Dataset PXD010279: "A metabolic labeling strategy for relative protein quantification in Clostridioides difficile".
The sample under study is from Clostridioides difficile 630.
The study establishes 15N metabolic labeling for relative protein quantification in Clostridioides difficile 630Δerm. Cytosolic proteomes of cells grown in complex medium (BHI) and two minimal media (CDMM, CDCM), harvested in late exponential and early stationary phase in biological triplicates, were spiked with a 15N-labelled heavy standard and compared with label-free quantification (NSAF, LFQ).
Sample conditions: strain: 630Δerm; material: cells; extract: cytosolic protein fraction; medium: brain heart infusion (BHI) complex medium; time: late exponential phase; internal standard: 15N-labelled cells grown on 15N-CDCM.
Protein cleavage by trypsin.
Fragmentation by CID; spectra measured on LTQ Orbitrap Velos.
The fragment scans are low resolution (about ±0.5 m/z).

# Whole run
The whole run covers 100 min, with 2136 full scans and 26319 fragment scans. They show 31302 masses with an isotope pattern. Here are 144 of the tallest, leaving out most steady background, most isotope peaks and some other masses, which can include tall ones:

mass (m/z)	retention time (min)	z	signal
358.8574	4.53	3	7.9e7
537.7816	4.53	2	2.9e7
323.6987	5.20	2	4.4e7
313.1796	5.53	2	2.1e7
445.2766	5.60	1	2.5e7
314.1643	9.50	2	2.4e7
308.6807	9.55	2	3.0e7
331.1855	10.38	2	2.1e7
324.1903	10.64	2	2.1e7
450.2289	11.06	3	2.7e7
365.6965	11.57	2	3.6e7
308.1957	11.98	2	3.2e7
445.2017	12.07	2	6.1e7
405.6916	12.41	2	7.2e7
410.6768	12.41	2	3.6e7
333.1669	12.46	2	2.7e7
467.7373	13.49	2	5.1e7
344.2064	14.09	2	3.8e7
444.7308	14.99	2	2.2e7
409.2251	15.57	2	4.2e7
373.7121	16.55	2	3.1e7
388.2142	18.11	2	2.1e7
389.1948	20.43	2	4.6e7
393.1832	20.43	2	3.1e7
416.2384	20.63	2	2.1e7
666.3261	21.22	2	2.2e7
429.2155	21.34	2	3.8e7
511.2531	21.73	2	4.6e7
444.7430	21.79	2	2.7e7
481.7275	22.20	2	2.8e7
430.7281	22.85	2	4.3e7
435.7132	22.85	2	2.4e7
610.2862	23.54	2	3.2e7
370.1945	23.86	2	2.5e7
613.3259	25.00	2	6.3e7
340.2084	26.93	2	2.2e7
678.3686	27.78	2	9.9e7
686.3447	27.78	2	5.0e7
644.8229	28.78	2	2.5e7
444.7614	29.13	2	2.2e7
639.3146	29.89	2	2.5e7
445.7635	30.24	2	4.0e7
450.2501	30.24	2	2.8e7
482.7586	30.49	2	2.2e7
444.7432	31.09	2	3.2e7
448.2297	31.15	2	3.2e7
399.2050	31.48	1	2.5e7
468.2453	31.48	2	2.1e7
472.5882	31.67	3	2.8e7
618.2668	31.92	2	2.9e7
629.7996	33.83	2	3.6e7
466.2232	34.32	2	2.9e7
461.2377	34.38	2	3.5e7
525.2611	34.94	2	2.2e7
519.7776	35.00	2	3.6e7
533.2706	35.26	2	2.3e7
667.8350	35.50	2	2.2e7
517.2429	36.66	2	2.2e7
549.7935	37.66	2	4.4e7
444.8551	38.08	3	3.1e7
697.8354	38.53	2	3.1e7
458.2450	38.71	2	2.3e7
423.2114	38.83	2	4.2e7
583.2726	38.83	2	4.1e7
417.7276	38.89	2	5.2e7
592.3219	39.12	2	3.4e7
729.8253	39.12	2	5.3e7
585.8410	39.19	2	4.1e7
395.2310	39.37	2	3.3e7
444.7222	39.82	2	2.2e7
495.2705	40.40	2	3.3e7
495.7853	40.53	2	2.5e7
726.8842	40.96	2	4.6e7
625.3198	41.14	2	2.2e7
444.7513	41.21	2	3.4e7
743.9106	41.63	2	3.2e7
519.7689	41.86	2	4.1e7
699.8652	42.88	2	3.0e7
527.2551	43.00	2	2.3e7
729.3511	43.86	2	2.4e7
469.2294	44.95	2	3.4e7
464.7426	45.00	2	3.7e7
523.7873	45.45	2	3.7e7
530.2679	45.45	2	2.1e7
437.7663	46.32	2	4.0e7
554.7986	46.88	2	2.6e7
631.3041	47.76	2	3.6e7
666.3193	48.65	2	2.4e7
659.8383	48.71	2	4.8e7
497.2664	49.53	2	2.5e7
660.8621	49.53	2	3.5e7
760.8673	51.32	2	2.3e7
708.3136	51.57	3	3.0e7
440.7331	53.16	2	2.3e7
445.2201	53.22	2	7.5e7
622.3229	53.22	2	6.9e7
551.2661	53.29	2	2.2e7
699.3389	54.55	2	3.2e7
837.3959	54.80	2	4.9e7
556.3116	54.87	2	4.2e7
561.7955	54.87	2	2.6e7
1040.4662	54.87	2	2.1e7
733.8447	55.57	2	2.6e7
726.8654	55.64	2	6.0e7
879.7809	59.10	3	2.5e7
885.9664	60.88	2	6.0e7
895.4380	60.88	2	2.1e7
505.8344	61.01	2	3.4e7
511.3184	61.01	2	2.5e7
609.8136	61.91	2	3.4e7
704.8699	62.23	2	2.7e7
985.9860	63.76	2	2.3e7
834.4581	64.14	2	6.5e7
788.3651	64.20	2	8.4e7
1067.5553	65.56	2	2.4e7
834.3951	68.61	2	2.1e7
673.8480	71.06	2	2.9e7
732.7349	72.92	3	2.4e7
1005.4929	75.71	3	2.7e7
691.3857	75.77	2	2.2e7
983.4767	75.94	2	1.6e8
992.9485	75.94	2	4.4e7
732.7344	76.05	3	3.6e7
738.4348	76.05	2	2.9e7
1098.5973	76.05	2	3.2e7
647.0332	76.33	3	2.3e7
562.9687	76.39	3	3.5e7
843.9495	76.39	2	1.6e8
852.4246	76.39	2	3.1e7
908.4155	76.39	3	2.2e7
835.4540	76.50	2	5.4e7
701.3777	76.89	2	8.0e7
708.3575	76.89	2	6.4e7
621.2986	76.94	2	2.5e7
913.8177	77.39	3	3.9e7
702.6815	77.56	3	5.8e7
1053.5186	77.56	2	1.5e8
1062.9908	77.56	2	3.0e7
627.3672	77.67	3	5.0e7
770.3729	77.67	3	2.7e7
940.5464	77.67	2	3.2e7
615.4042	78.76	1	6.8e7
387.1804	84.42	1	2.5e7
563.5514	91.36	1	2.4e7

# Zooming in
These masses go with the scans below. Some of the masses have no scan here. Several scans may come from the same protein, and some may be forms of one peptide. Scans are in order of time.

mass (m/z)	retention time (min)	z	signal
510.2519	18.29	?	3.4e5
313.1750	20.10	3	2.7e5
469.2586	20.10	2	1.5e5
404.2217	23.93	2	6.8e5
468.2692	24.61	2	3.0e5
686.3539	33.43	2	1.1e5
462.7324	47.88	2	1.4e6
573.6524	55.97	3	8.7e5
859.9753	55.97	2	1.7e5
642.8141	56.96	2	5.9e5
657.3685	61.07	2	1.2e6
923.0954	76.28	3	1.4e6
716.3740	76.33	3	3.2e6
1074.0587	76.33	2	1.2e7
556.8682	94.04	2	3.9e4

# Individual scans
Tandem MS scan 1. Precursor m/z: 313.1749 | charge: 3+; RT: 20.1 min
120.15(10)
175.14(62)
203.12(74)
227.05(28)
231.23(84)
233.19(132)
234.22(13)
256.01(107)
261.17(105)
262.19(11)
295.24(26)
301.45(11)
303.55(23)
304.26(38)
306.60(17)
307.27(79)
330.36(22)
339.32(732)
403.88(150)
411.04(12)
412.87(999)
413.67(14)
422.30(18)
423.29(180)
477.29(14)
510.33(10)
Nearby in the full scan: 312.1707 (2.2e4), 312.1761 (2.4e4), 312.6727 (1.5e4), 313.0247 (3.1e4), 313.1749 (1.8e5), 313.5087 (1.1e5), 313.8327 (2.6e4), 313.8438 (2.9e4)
Interpretation: IFTDSAKR
Confidence in the match: very high
Other candidates: none in contention
From: 5-aminoimidazole-4-carboxamide ribonucleotide transformylase (CD630_08410, Q18A34)
Matched peaks:
  175.14 y1
  231.23 y4 2+
  233.19 a2
  261.17 b2
  307.27 p-H2O 3+
  330.36 y6-H2O 2+
  339.32 y6 2+
  403.88 y7-H2O 2+
  412.87 y7 2+

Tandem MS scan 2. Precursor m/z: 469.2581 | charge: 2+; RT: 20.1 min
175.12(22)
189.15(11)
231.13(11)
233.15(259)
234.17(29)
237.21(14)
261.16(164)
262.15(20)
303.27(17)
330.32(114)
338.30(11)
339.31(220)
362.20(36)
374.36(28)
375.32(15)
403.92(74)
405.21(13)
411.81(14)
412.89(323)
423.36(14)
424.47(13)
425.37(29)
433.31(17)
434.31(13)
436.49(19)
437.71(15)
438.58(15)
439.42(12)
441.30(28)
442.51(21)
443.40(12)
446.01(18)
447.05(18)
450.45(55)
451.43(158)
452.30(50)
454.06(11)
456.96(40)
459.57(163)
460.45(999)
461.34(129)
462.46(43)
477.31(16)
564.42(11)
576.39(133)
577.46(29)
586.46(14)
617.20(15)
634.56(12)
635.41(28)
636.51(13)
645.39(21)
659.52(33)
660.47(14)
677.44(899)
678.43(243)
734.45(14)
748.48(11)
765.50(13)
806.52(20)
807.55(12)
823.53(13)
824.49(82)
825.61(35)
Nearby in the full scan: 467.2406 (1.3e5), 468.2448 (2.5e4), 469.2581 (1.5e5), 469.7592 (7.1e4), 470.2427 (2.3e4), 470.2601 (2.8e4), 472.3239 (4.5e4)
Same neutral mass as scan 1, in a different charge state and at about the same time. Shared peaks include that scan's b2, y1, y6 2+ and y7 2+.
Interpretation: IFTDSAKR
Confidence in the match: very high
Other candidates: none in contention
From: 5-aminoimidazole-4-carboxamide ribonucleotide transformylase (CD630_08410, Q18A34)
Matched peaks:
  175.12 y1
  233.15 a2
  261.16 b2
  330.32 y6-H2O 2+
  339.31 y6 2+
  362.20 b3
  374.36 y3
  412.89 y7 2+
  460.45 p-H2O 2+
  461.34 y4
  462.46 y4 13C
  576.39 y5
  577.46 y5 13C
  635.41 b6
  636.51 b6 13C
  659.52 y6-H2O
  660.47 y6-H2O 13C
  677.44 y6
  678.43 y6 13C
  806.52 y7-H2O
  807.55 y7-H2O 13C
  824.49 y7
  825.61 y7 13C

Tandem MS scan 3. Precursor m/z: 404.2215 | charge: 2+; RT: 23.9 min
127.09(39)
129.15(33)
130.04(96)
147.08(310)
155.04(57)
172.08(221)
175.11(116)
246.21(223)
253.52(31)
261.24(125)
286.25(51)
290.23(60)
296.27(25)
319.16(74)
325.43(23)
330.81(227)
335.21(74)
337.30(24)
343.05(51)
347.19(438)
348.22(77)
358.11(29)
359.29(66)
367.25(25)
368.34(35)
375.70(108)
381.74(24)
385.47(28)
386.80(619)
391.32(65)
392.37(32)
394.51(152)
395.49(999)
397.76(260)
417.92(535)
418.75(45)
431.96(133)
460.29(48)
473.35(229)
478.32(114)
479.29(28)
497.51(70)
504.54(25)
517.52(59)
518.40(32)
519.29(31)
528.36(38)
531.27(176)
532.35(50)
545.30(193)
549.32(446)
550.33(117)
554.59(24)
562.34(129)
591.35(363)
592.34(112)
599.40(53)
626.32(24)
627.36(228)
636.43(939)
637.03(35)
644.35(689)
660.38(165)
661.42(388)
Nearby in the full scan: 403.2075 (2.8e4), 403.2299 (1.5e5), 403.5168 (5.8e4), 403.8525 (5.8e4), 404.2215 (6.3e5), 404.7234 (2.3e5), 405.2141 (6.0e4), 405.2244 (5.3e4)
Interpretation: GNYNIVK
Confidence in the match: high
Other candidates: none in contention
From: 5-aminoimidazole-4-carboxamide ribonucleotide transformylase (CD630_08410, Q18A34)
Matched peaks:
  129.15 y1-H2O
  130.04 y1-NH3
  147.08 y1
  155.04 b2-NH3
  172.08 b2
  246.21 y2
  335.21 b3
  359.29 y3
  375.70 y6 2+
  395.49 p-H2O 2+
  473.35 y4
  545.30 b5-NH3
  562.34 b5
  636.43 y5
  644.35 b6-NH3
  661.42 b6

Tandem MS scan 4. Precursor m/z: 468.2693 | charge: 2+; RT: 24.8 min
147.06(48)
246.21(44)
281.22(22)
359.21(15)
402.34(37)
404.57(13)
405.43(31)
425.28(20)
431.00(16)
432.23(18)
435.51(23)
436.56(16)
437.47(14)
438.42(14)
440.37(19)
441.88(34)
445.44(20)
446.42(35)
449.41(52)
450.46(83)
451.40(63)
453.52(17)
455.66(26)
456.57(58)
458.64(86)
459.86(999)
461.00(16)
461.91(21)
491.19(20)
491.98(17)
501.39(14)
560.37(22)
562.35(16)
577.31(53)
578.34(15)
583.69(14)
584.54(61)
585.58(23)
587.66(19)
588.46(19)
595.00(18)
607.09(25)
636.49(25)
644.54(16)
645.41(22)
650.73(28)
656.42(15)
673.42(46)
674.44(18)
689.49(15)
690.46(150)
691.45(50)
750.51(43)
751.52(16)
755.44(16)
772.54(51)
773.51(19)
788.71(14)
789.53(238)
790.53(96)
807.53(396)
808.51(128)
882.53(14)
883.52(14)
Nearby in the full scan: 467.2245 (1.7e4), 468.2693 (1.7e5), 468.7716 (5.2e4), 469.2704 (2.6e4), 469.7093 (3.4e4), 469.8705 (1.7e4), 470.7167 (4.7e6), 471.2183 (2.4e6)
Against scan 3, the neutral mass is about 128.10 Da heavier. The peaks in common include that scan's y1, y2 and y5. Shifted by that mass: scan 3's b5 to 690.46 (b6 here), b6 to 789.53 (b7 here).
Interpretation: KGNYNIVK
Confidence in the match: very high
Other candidates: none in contention
From: 5-aminoimidazole-4-carboxamide ribonucleotide transformylase (CD630_08410, Q18A34)
Matched peaks:
  147.06 y1
  246.21 y2
  445.44 b4-H2O
  446.42 b4-NH3
  560.37 b5-NH3
  577.31 b5
  578.34 b5 13C
  636.49 y5
  673.42 b6-NH3
  674.44 b6-NH3 13C
  690.46 b6
  691.45 b6 13C
  750.51 y6
  751.52 y6 13C
  772.54 b7-NH3
  773.51 b7-NH3 13C
  789.53 b7
  807.53 y7
  808.51 y7 13C

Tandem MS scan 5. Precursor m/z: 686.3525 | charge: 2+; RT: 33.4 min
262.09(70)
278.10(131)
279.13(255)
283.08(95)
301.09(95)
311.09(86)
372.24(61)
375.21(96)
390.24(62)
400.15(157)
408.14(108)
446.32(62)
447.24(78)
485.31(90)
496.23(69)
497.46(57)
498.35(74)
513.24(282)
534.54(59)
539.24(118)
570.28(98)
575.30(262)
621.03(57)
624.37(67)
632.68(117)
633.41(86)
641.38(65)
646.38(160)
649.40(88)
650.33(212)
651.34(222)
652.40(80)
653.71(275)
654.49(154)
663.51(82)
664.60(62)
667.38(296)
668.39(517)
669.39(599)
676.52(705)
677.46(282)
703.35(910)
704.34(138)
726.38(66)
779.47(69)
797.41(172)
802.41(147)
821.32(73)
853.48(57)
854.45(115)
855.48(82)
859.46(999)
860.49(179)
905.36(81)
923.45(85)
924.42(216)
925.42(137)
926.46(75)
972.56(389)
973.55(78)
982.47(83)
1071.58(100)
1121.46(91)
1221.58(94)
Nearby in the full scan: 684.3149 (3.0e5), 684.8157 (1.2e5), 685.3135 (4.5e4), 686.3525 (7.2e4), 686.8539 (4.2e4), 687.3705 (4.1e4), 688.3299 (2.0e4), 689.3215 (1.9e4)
Interpretation: DGQVIGVGAGQQSR
Confidence in the match: very high
Other candidates: none in contention
From: 5-aminoimidazole-4-carboxamide ribonucleotide transformylase (CD630_08410, Q18A34)
Matched peaks:
  262.09 y2
  283.08 b3-H2O
  301.09 b3
  390.24 y3
  400.15 b4
  485.31 a5
  496.23 b5-NH3
  513.24 b5
  570.28 b6
  575.30 y5
  641.38 a7
  646.38 y6
  651.34 b7-H2O
  652.40 b7-H2O 13C
  669.39 b7
  703.35 y7
  704.34 y7 13C
  726.38 b8
  779.47 b9-H2O
  797.41 b9
  802.41 y8
  854.45 b10
  859.46 y9
  860.49 y9 13C
  972.56 y10
  973.55 y10 13C
  982.47 b11
  1071.58 y11

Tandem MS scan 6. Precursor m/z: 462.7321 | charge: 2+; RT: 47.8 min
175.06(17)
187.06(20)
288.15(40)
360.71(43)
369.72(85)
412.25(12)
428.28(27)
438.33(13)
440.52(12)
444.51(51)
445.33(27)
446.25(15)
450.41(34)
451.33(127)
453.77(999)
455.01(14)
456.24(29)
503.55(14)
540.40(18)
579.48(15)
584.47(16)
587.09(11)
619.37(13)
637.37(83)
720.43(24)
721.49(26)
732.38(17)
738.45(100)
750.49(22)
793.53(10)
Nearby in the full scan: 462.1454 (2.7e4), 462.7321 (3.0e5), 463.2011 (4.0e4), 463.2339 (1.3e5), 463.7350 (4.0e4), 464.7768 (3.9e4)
Interpretation: ADTWYLR
Confidence in the match: very high
Other candidates: none in contention
From: 5-aminoimidazole-4-carboxamide ribonucleotide transformylase (CD630_08410, Q18A34)
Matched peaks:
  360.71 y5-H2O 2+
  369.72 y5 2+
  451.33 y3
  453.77 p-H2O 2+
  456.24 b4-H2O
  637.37 y4
  720.43 y5-H2O
  721.49 y5-NH3
  738.45 y5
  750.49 b6

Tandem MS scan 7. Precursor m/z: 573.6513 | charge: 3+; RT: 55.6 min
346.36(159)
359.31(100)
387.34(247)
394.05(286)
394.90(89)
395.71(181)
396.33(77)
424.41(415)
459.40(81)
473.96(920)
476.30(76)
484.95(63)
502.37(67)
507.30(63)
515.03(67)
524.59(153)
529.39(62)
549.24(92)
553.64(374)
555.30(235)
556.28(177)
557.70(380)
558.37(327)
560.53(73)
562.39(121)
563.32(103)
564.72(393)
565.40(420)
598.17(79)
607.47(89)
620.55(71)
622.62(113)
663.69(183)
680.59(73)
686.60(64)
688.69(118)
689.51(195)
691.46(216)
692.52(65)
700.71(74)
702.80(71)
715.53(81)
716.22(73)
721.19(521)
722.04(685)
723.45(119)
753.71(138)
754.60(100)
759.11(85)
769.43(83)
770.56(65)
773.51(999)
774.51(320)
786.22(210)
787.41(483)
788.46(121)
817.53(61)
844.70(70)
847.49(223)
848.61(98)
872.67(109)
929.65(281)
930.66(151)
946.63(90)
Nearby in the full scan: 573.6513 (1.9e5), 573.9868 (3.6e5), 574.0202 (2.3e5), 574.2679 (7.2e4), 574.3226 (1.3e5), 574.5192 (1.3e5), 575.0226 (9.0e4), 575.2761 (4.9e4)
Interpretation: HVSPAGAAVGVPLSDTLK
Confidence in the match: very high
Other candidates: none in contention
From: 5-aminoimidazole-4-carboxamide ribonucleotide transformylase (CD630_08410, Q18A34)
Matched peaks:
  346.36 b8 2+
  395.71 b9 2+
  424.41 b10 2+
  459.40 y4-NH3
  473.96 b11 2+
  476.30 y4
  515.03 y10 2+
  549.24 b6
  620.55 b7
  622.62 b14 2+
  691.46 b8
  692.52 b8 13C
  773.51 y7
  774.51 y7 13C
  787.41 b17 2+
  847.49 b10
  848.61 b10 13C
  872.67 y8
  929.65 y9
  930.66 y9 13C
  946.63 b11

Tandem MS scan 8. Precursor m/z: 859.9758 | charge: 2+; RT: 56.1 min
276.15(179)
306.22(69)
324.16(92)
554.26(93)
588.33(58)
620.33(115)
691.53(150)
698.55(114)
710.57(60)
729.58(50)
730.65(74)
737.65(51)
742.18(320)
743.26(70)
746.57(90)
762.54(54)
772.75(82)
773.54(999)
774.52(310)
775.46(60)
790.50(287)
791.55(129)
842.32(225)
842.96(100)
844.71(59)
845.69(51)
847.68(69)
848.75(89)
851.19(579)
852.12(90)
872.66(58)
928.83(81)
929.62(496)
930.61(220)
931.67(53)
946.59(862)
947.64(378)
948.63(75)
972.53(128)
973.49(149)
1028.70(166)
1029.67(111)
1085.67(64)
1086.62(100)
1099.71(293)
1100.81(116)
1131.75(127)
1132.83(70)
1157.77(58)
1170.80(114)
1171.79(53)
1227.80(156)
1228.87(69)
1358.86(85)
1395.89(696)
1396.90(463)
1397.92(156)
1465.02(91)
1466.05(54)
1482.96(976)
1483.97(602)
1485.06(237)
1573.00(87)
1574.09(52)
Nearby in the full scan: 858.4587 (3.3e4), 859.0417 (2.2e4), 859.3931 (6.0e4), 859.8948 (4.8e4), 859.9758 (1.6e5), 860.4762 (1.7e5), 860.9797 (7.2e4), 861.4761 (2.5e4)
Same neutral mass as scan 7, at another charge and at about the same time. Recurring here: scan 7's b7, b8, b10, b11, y7, y8 and y9.
Interpretation: HVSPAGAAVGVPLSDTLK
Confidence in the match: very high
Other candidates: none in contention
From: 5-aminoimidazole-4-carboxamide ribonucleotide transformylase (CD630_08410, Q18A34)
Matched peaks:
  306.22 b3-H2O
  324.16 b3
  620.33 b7
  691.53 b8
  698.55 y15 2+
  730.65 b16 2+
  742.18 y16 2+
  762.54 a9
  773.54 y7
  774.52 y7 13C
  790.50 b9
  847.68 b10
  851.19 p-H2O 2+
  872.66 y8
  929.62 y9
  930.61 y9 13C
  946.59 b11
  947.64 b11 13C
  1028.70 y10
  1029.67 y10 13C
  1099.71 y11
  1100.81 y11 13C
  1170.80 y12
  1171.79 y12 13C
  1227.80 y13
  1228.87 y13 13C
  1358.86 b15
  1395.89 y15
  1396.90 y15 13C
  1482.96 y16
  1483.97 y16 13C
  1573.00 b17
  1574.09 b17 13C

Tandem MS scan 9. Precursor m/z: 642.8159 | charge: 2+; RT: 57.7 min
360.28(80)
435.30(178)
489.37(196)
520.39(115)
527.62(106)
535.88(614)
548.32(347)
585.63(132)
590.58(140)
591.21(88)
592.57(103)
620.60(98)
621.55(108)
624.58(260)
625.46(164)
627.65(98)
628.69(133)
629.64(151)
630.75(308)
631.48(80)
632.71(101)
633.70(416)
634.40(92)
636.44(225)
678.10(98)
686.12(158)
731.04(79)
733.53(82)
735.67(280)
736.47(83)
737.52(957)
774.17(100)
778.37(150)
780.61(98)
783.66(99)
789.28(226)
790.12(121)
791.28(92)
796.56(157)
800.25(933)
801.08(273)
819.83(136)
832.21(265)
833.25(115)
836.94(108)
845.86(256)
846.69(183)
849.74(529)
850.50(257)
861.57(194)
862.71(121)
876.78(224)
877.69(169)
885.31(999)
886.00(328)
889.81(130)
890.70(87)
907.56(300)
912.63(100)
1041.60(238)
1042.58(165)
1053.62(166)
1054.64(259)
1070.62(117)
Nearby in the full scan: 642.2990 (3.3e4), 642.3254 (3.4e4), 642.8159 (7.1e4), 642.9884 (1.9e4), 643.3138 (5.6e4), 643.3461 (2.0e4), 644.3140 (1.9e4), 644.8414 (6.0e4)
Interpretation: DVYGITFEQGR
Confidence in the match: very high
Other candidates: none in contention
From: 5-aminoimidazole-4-carboxamide ribonucleotide transformylase (CD630_08410, Q18A34)
Matched peaks:
  360.28 y3 or b3-H2O
  435.30 b4
  489.37 y4
  535.88 y9 2+
  548.32 b5
  585.63 y10 2+
  631.48 b6-H2O
  633.70 p-H2O 2+
  636.44 y5
  737.52 y6
  796.56 b7
  850.50 y7
  907.56 y8
  1053.62 b9
  1070.62 y9

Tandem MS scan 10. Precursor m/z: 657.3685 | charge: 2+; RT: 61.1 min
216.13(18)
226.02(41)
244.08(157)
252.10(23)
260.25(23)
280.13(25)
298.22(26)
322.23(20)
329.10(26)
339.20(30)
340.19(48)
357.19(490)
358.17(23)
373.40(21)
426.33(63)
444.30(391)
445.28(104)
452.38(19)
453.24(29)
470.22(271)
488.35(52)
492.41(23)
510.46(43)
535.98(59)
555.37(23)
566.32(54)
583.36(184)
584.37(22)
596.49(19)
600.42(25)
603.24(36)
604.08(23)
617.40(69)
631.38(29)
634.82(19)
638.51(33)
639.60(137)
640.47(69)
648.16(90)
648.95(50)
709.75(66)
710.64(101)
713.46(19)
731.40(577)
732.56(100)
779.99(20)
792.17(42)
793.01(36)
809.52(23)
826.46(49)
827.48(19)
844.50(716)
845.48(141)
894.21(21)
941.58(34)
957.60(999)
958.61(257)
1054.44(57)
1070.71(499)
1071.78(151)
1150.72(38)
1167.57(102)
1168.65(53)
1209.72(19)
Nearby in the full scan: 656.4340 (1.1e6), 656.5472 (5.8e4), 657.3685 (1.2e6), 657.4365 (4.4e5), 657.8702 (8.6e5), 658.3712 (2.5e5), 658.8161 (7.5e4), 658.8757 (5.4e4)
Interpretation: NEILINEDLLK
Confidence in the match: very high
Other candidates: none in contention
From: 5-aminoimidazole-4-carboxamide ribonucleotide transformylase (CD630_08410, Q18A34)
Matched peaks:
  216.13 a2
  226.02 b2-H2O
  244.08 b2
  260.25 y2
  329.10 a3
  339.20 b3-H2O
  340.19 b3-NH3
  357.19 b3
  358.17 b3 13C
  373.40 y3
  453.24 b4-NH3
  470.22 b4
  488.35 y4
  535.98 y9 2+
  555.37 a5
  566.32 b5-NH3
  583.36 b5
  584.37 b5 13C
  617.40 y5
  648.16 p-H2O 2+
  713.46 y6-H2O
  731.40 y6
  732.56 y6 13C
  809.52 b7-NH3
  844.50 y7
  845.48 y7 13C
  941.58 b8
  957.60 y8
  958.61 y8 13C
  1054.44 b9
  1070.71 y9
  1071.78 y9 13C
  1150.72 b10-NH3
  1167.57 b10
  1168.65 b10 13C

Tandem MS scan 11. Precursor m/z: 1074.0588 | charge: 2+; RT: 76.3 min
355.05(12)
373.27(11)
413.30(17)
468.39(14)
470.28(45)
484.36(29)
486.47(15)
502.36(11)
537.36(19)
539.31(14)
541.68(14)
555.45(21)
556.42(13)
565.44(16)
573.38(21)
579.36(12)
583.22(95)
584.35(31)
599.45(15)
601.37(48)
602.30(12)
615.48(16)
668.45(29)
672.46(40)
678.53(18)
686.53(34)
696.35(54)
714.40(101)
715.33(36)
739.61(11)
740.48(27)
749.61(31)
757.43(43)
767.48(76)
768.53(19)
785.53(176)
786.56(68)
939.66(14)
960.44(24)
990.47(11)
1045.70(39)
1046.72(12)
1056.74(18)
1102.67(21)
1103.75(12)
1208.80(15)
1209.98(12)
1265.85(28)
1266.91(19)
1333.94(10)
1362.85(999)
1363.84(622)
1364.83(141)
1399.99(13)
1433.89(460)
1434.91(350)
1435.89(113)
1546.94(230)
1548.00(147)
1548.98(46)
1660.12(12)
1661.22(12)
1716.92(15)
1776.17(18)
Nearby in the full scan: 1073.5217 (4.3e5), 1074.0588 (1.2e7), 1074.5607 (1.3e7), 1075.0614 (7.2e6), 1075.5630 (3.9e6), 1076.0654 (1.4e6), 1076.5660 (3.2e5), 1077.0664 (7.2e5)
Interpretation: EVSDGIIAPGYTEEALEILK
Confidence in the match: very high
Other candidates: none in contention
From: 5-aminoimidazole-4-carboxamide ribonucleotide transformylase (CD630_08410, Q18A34)
Matched peaks:
  470.28 b5-H2O
  484.36 y4-H2O
  573.38 a6
  583.22 b6-H2O
  601.37 b6
  602.30 b6 13C
  615.48 y5
  668.45 y6-H2O
  696.35 b7-H2O
  714.40 b7
  715.33 b7 13C
  757.43 a8
  767.48 b8-H2O
  768.53 b8-H2O 13C
  785.53 b8
  786.56 b8 13C
  1045.70 y9
  1046.72 y9 13C
  1102.67 b11
  1103.75 b11 13C
  1265.85 y11
  1266.91 y11 13C
  1362.85 y12
  1363.84 y12 13C
  1433.89 y13
  1434.91 y13 13C
  1546.94 y14
  1548.00 y14 13C

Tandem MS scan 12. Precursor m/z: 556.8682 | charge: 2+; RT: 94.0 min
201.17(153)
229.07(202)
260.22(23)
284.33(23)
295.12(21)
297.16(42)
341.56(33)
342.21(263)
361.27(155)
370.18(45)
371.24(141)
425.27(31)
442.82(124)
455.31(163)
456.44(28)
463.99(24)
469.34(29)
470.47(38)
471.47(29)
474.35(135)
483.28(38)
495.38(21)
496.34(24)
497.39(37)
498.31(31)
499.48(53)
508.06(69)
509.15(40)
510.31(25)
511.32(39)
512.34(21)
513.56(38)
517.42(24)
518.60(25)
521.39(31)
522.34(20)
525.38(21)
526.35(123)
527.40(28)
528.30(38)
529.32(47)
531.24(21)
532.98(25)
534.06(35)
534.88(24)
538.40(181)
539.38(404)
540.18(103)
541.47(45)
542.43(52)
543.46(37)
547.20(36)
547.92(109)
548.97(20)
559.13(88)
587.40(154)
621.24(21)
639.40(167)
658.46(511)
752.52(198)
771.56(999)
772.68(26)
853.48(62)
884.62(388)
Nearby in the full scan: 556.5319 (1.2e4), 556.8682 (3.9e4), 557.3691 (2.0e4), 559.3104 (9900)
Interpretation: DLIIALITLK
Confidence in the match: very high
Other candidates: none in contention
From: 5-aminoimidazole-4-carboxamide ribonucleotide transformylase (CD630_08410, Q18A34)
Matched peaks:
  201.17 a2
  229.07 b2
  260.22 y2
  342.21 b3
  361.27 y3
  442.82 y8 2+
  455.31 b4
  456.44 b4 13C
  474.35 y4
  526.35 b5
  527.40 b5 13C
  547.92 p-H2O 2+
  587.40 y5
  639.40 b6
  658.46 y6
  752.52 b7
  771.56 y7
  772.68 y7 13C
  853.48 b8
  884.62 y8

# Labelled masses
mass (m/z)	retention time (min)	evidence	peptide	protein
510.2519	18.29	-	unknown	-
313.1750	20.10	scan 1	IFTDSAKR	5-aminoimidazole-4-carboxamide ribonucleotide transformylase (Q18A34)
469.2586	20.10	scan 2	IFTDSAKR	5-aminoimidazole-4-carboxamide ribonucleotide transformylase (Q18A34)
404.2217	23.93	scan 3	GNYNIVK	5-aminoimidazole-4-carboxamide ribonucleotide transformylase (Q18A34)
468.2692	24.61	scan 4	KGNYNIVK	5-aminoimidazole-4-carboxamide ribonucleotide transformylase (Q18A34)
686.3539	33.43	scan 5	DGQVIGVGAGQQSR	5-aminoimidazole-4-carboxamide ribonucleotide transformylase (Q18A34)
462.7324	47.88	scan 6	ADTWYLR	5-aminoimidazole-4-carboxamide ribonucleotide transformylase (Q18A34)
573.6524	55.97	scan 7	HVSPAGAAVGVPLSDTLK	5-aminoimidazole-4-carboxamide ribonucleotide transformylase (Q18A34)
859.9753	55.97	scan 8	HVSPAGAAVGVPLSDTLK	5-aminoimidazole-4-carboxamide ribonucleotide transformylase (Q18A34)
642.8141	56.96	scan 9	DVYGITFEQGR	5-aminoimidazole-4-carboxamide ribonucleotide transformylase (Q18A34)
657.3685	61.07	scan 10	NEILINEDLLK	5-aminoimidazole-4-carboxamide ribonucleotide transformylase (Q18A34)
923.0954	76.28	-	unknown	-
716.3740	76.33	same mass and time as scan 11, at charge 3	EVSDGIIAPGYTEEALEILK	5-aminoimidazole-4-carboxamide ribonucleotide transformylase (Q18A34)
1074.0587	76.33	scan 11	EVSDGIIAPGYTEEALEILK	5-aminoimidazole-4-carboxamide ribonucleotide transformylase (Q18A34)
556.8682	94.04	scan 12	DLIIALITLK	5-aminoimidazole-4-carboxamide ribonucleotide transformylase (Q18A34)

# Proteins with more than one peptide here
- Scans 1, 2, 3, 4, 5, 6, 7, 8, 9, 10, 11 and 12: 10 peptides of 5-aminoimidazole-4-carboxamide ribonucleotide transformylase (CD630_08410, Q18A34). These scans cover residues 68-85, 135-154, 158-165, 179-200, 208-225, 237-250 and 261-267 of its 391 residues.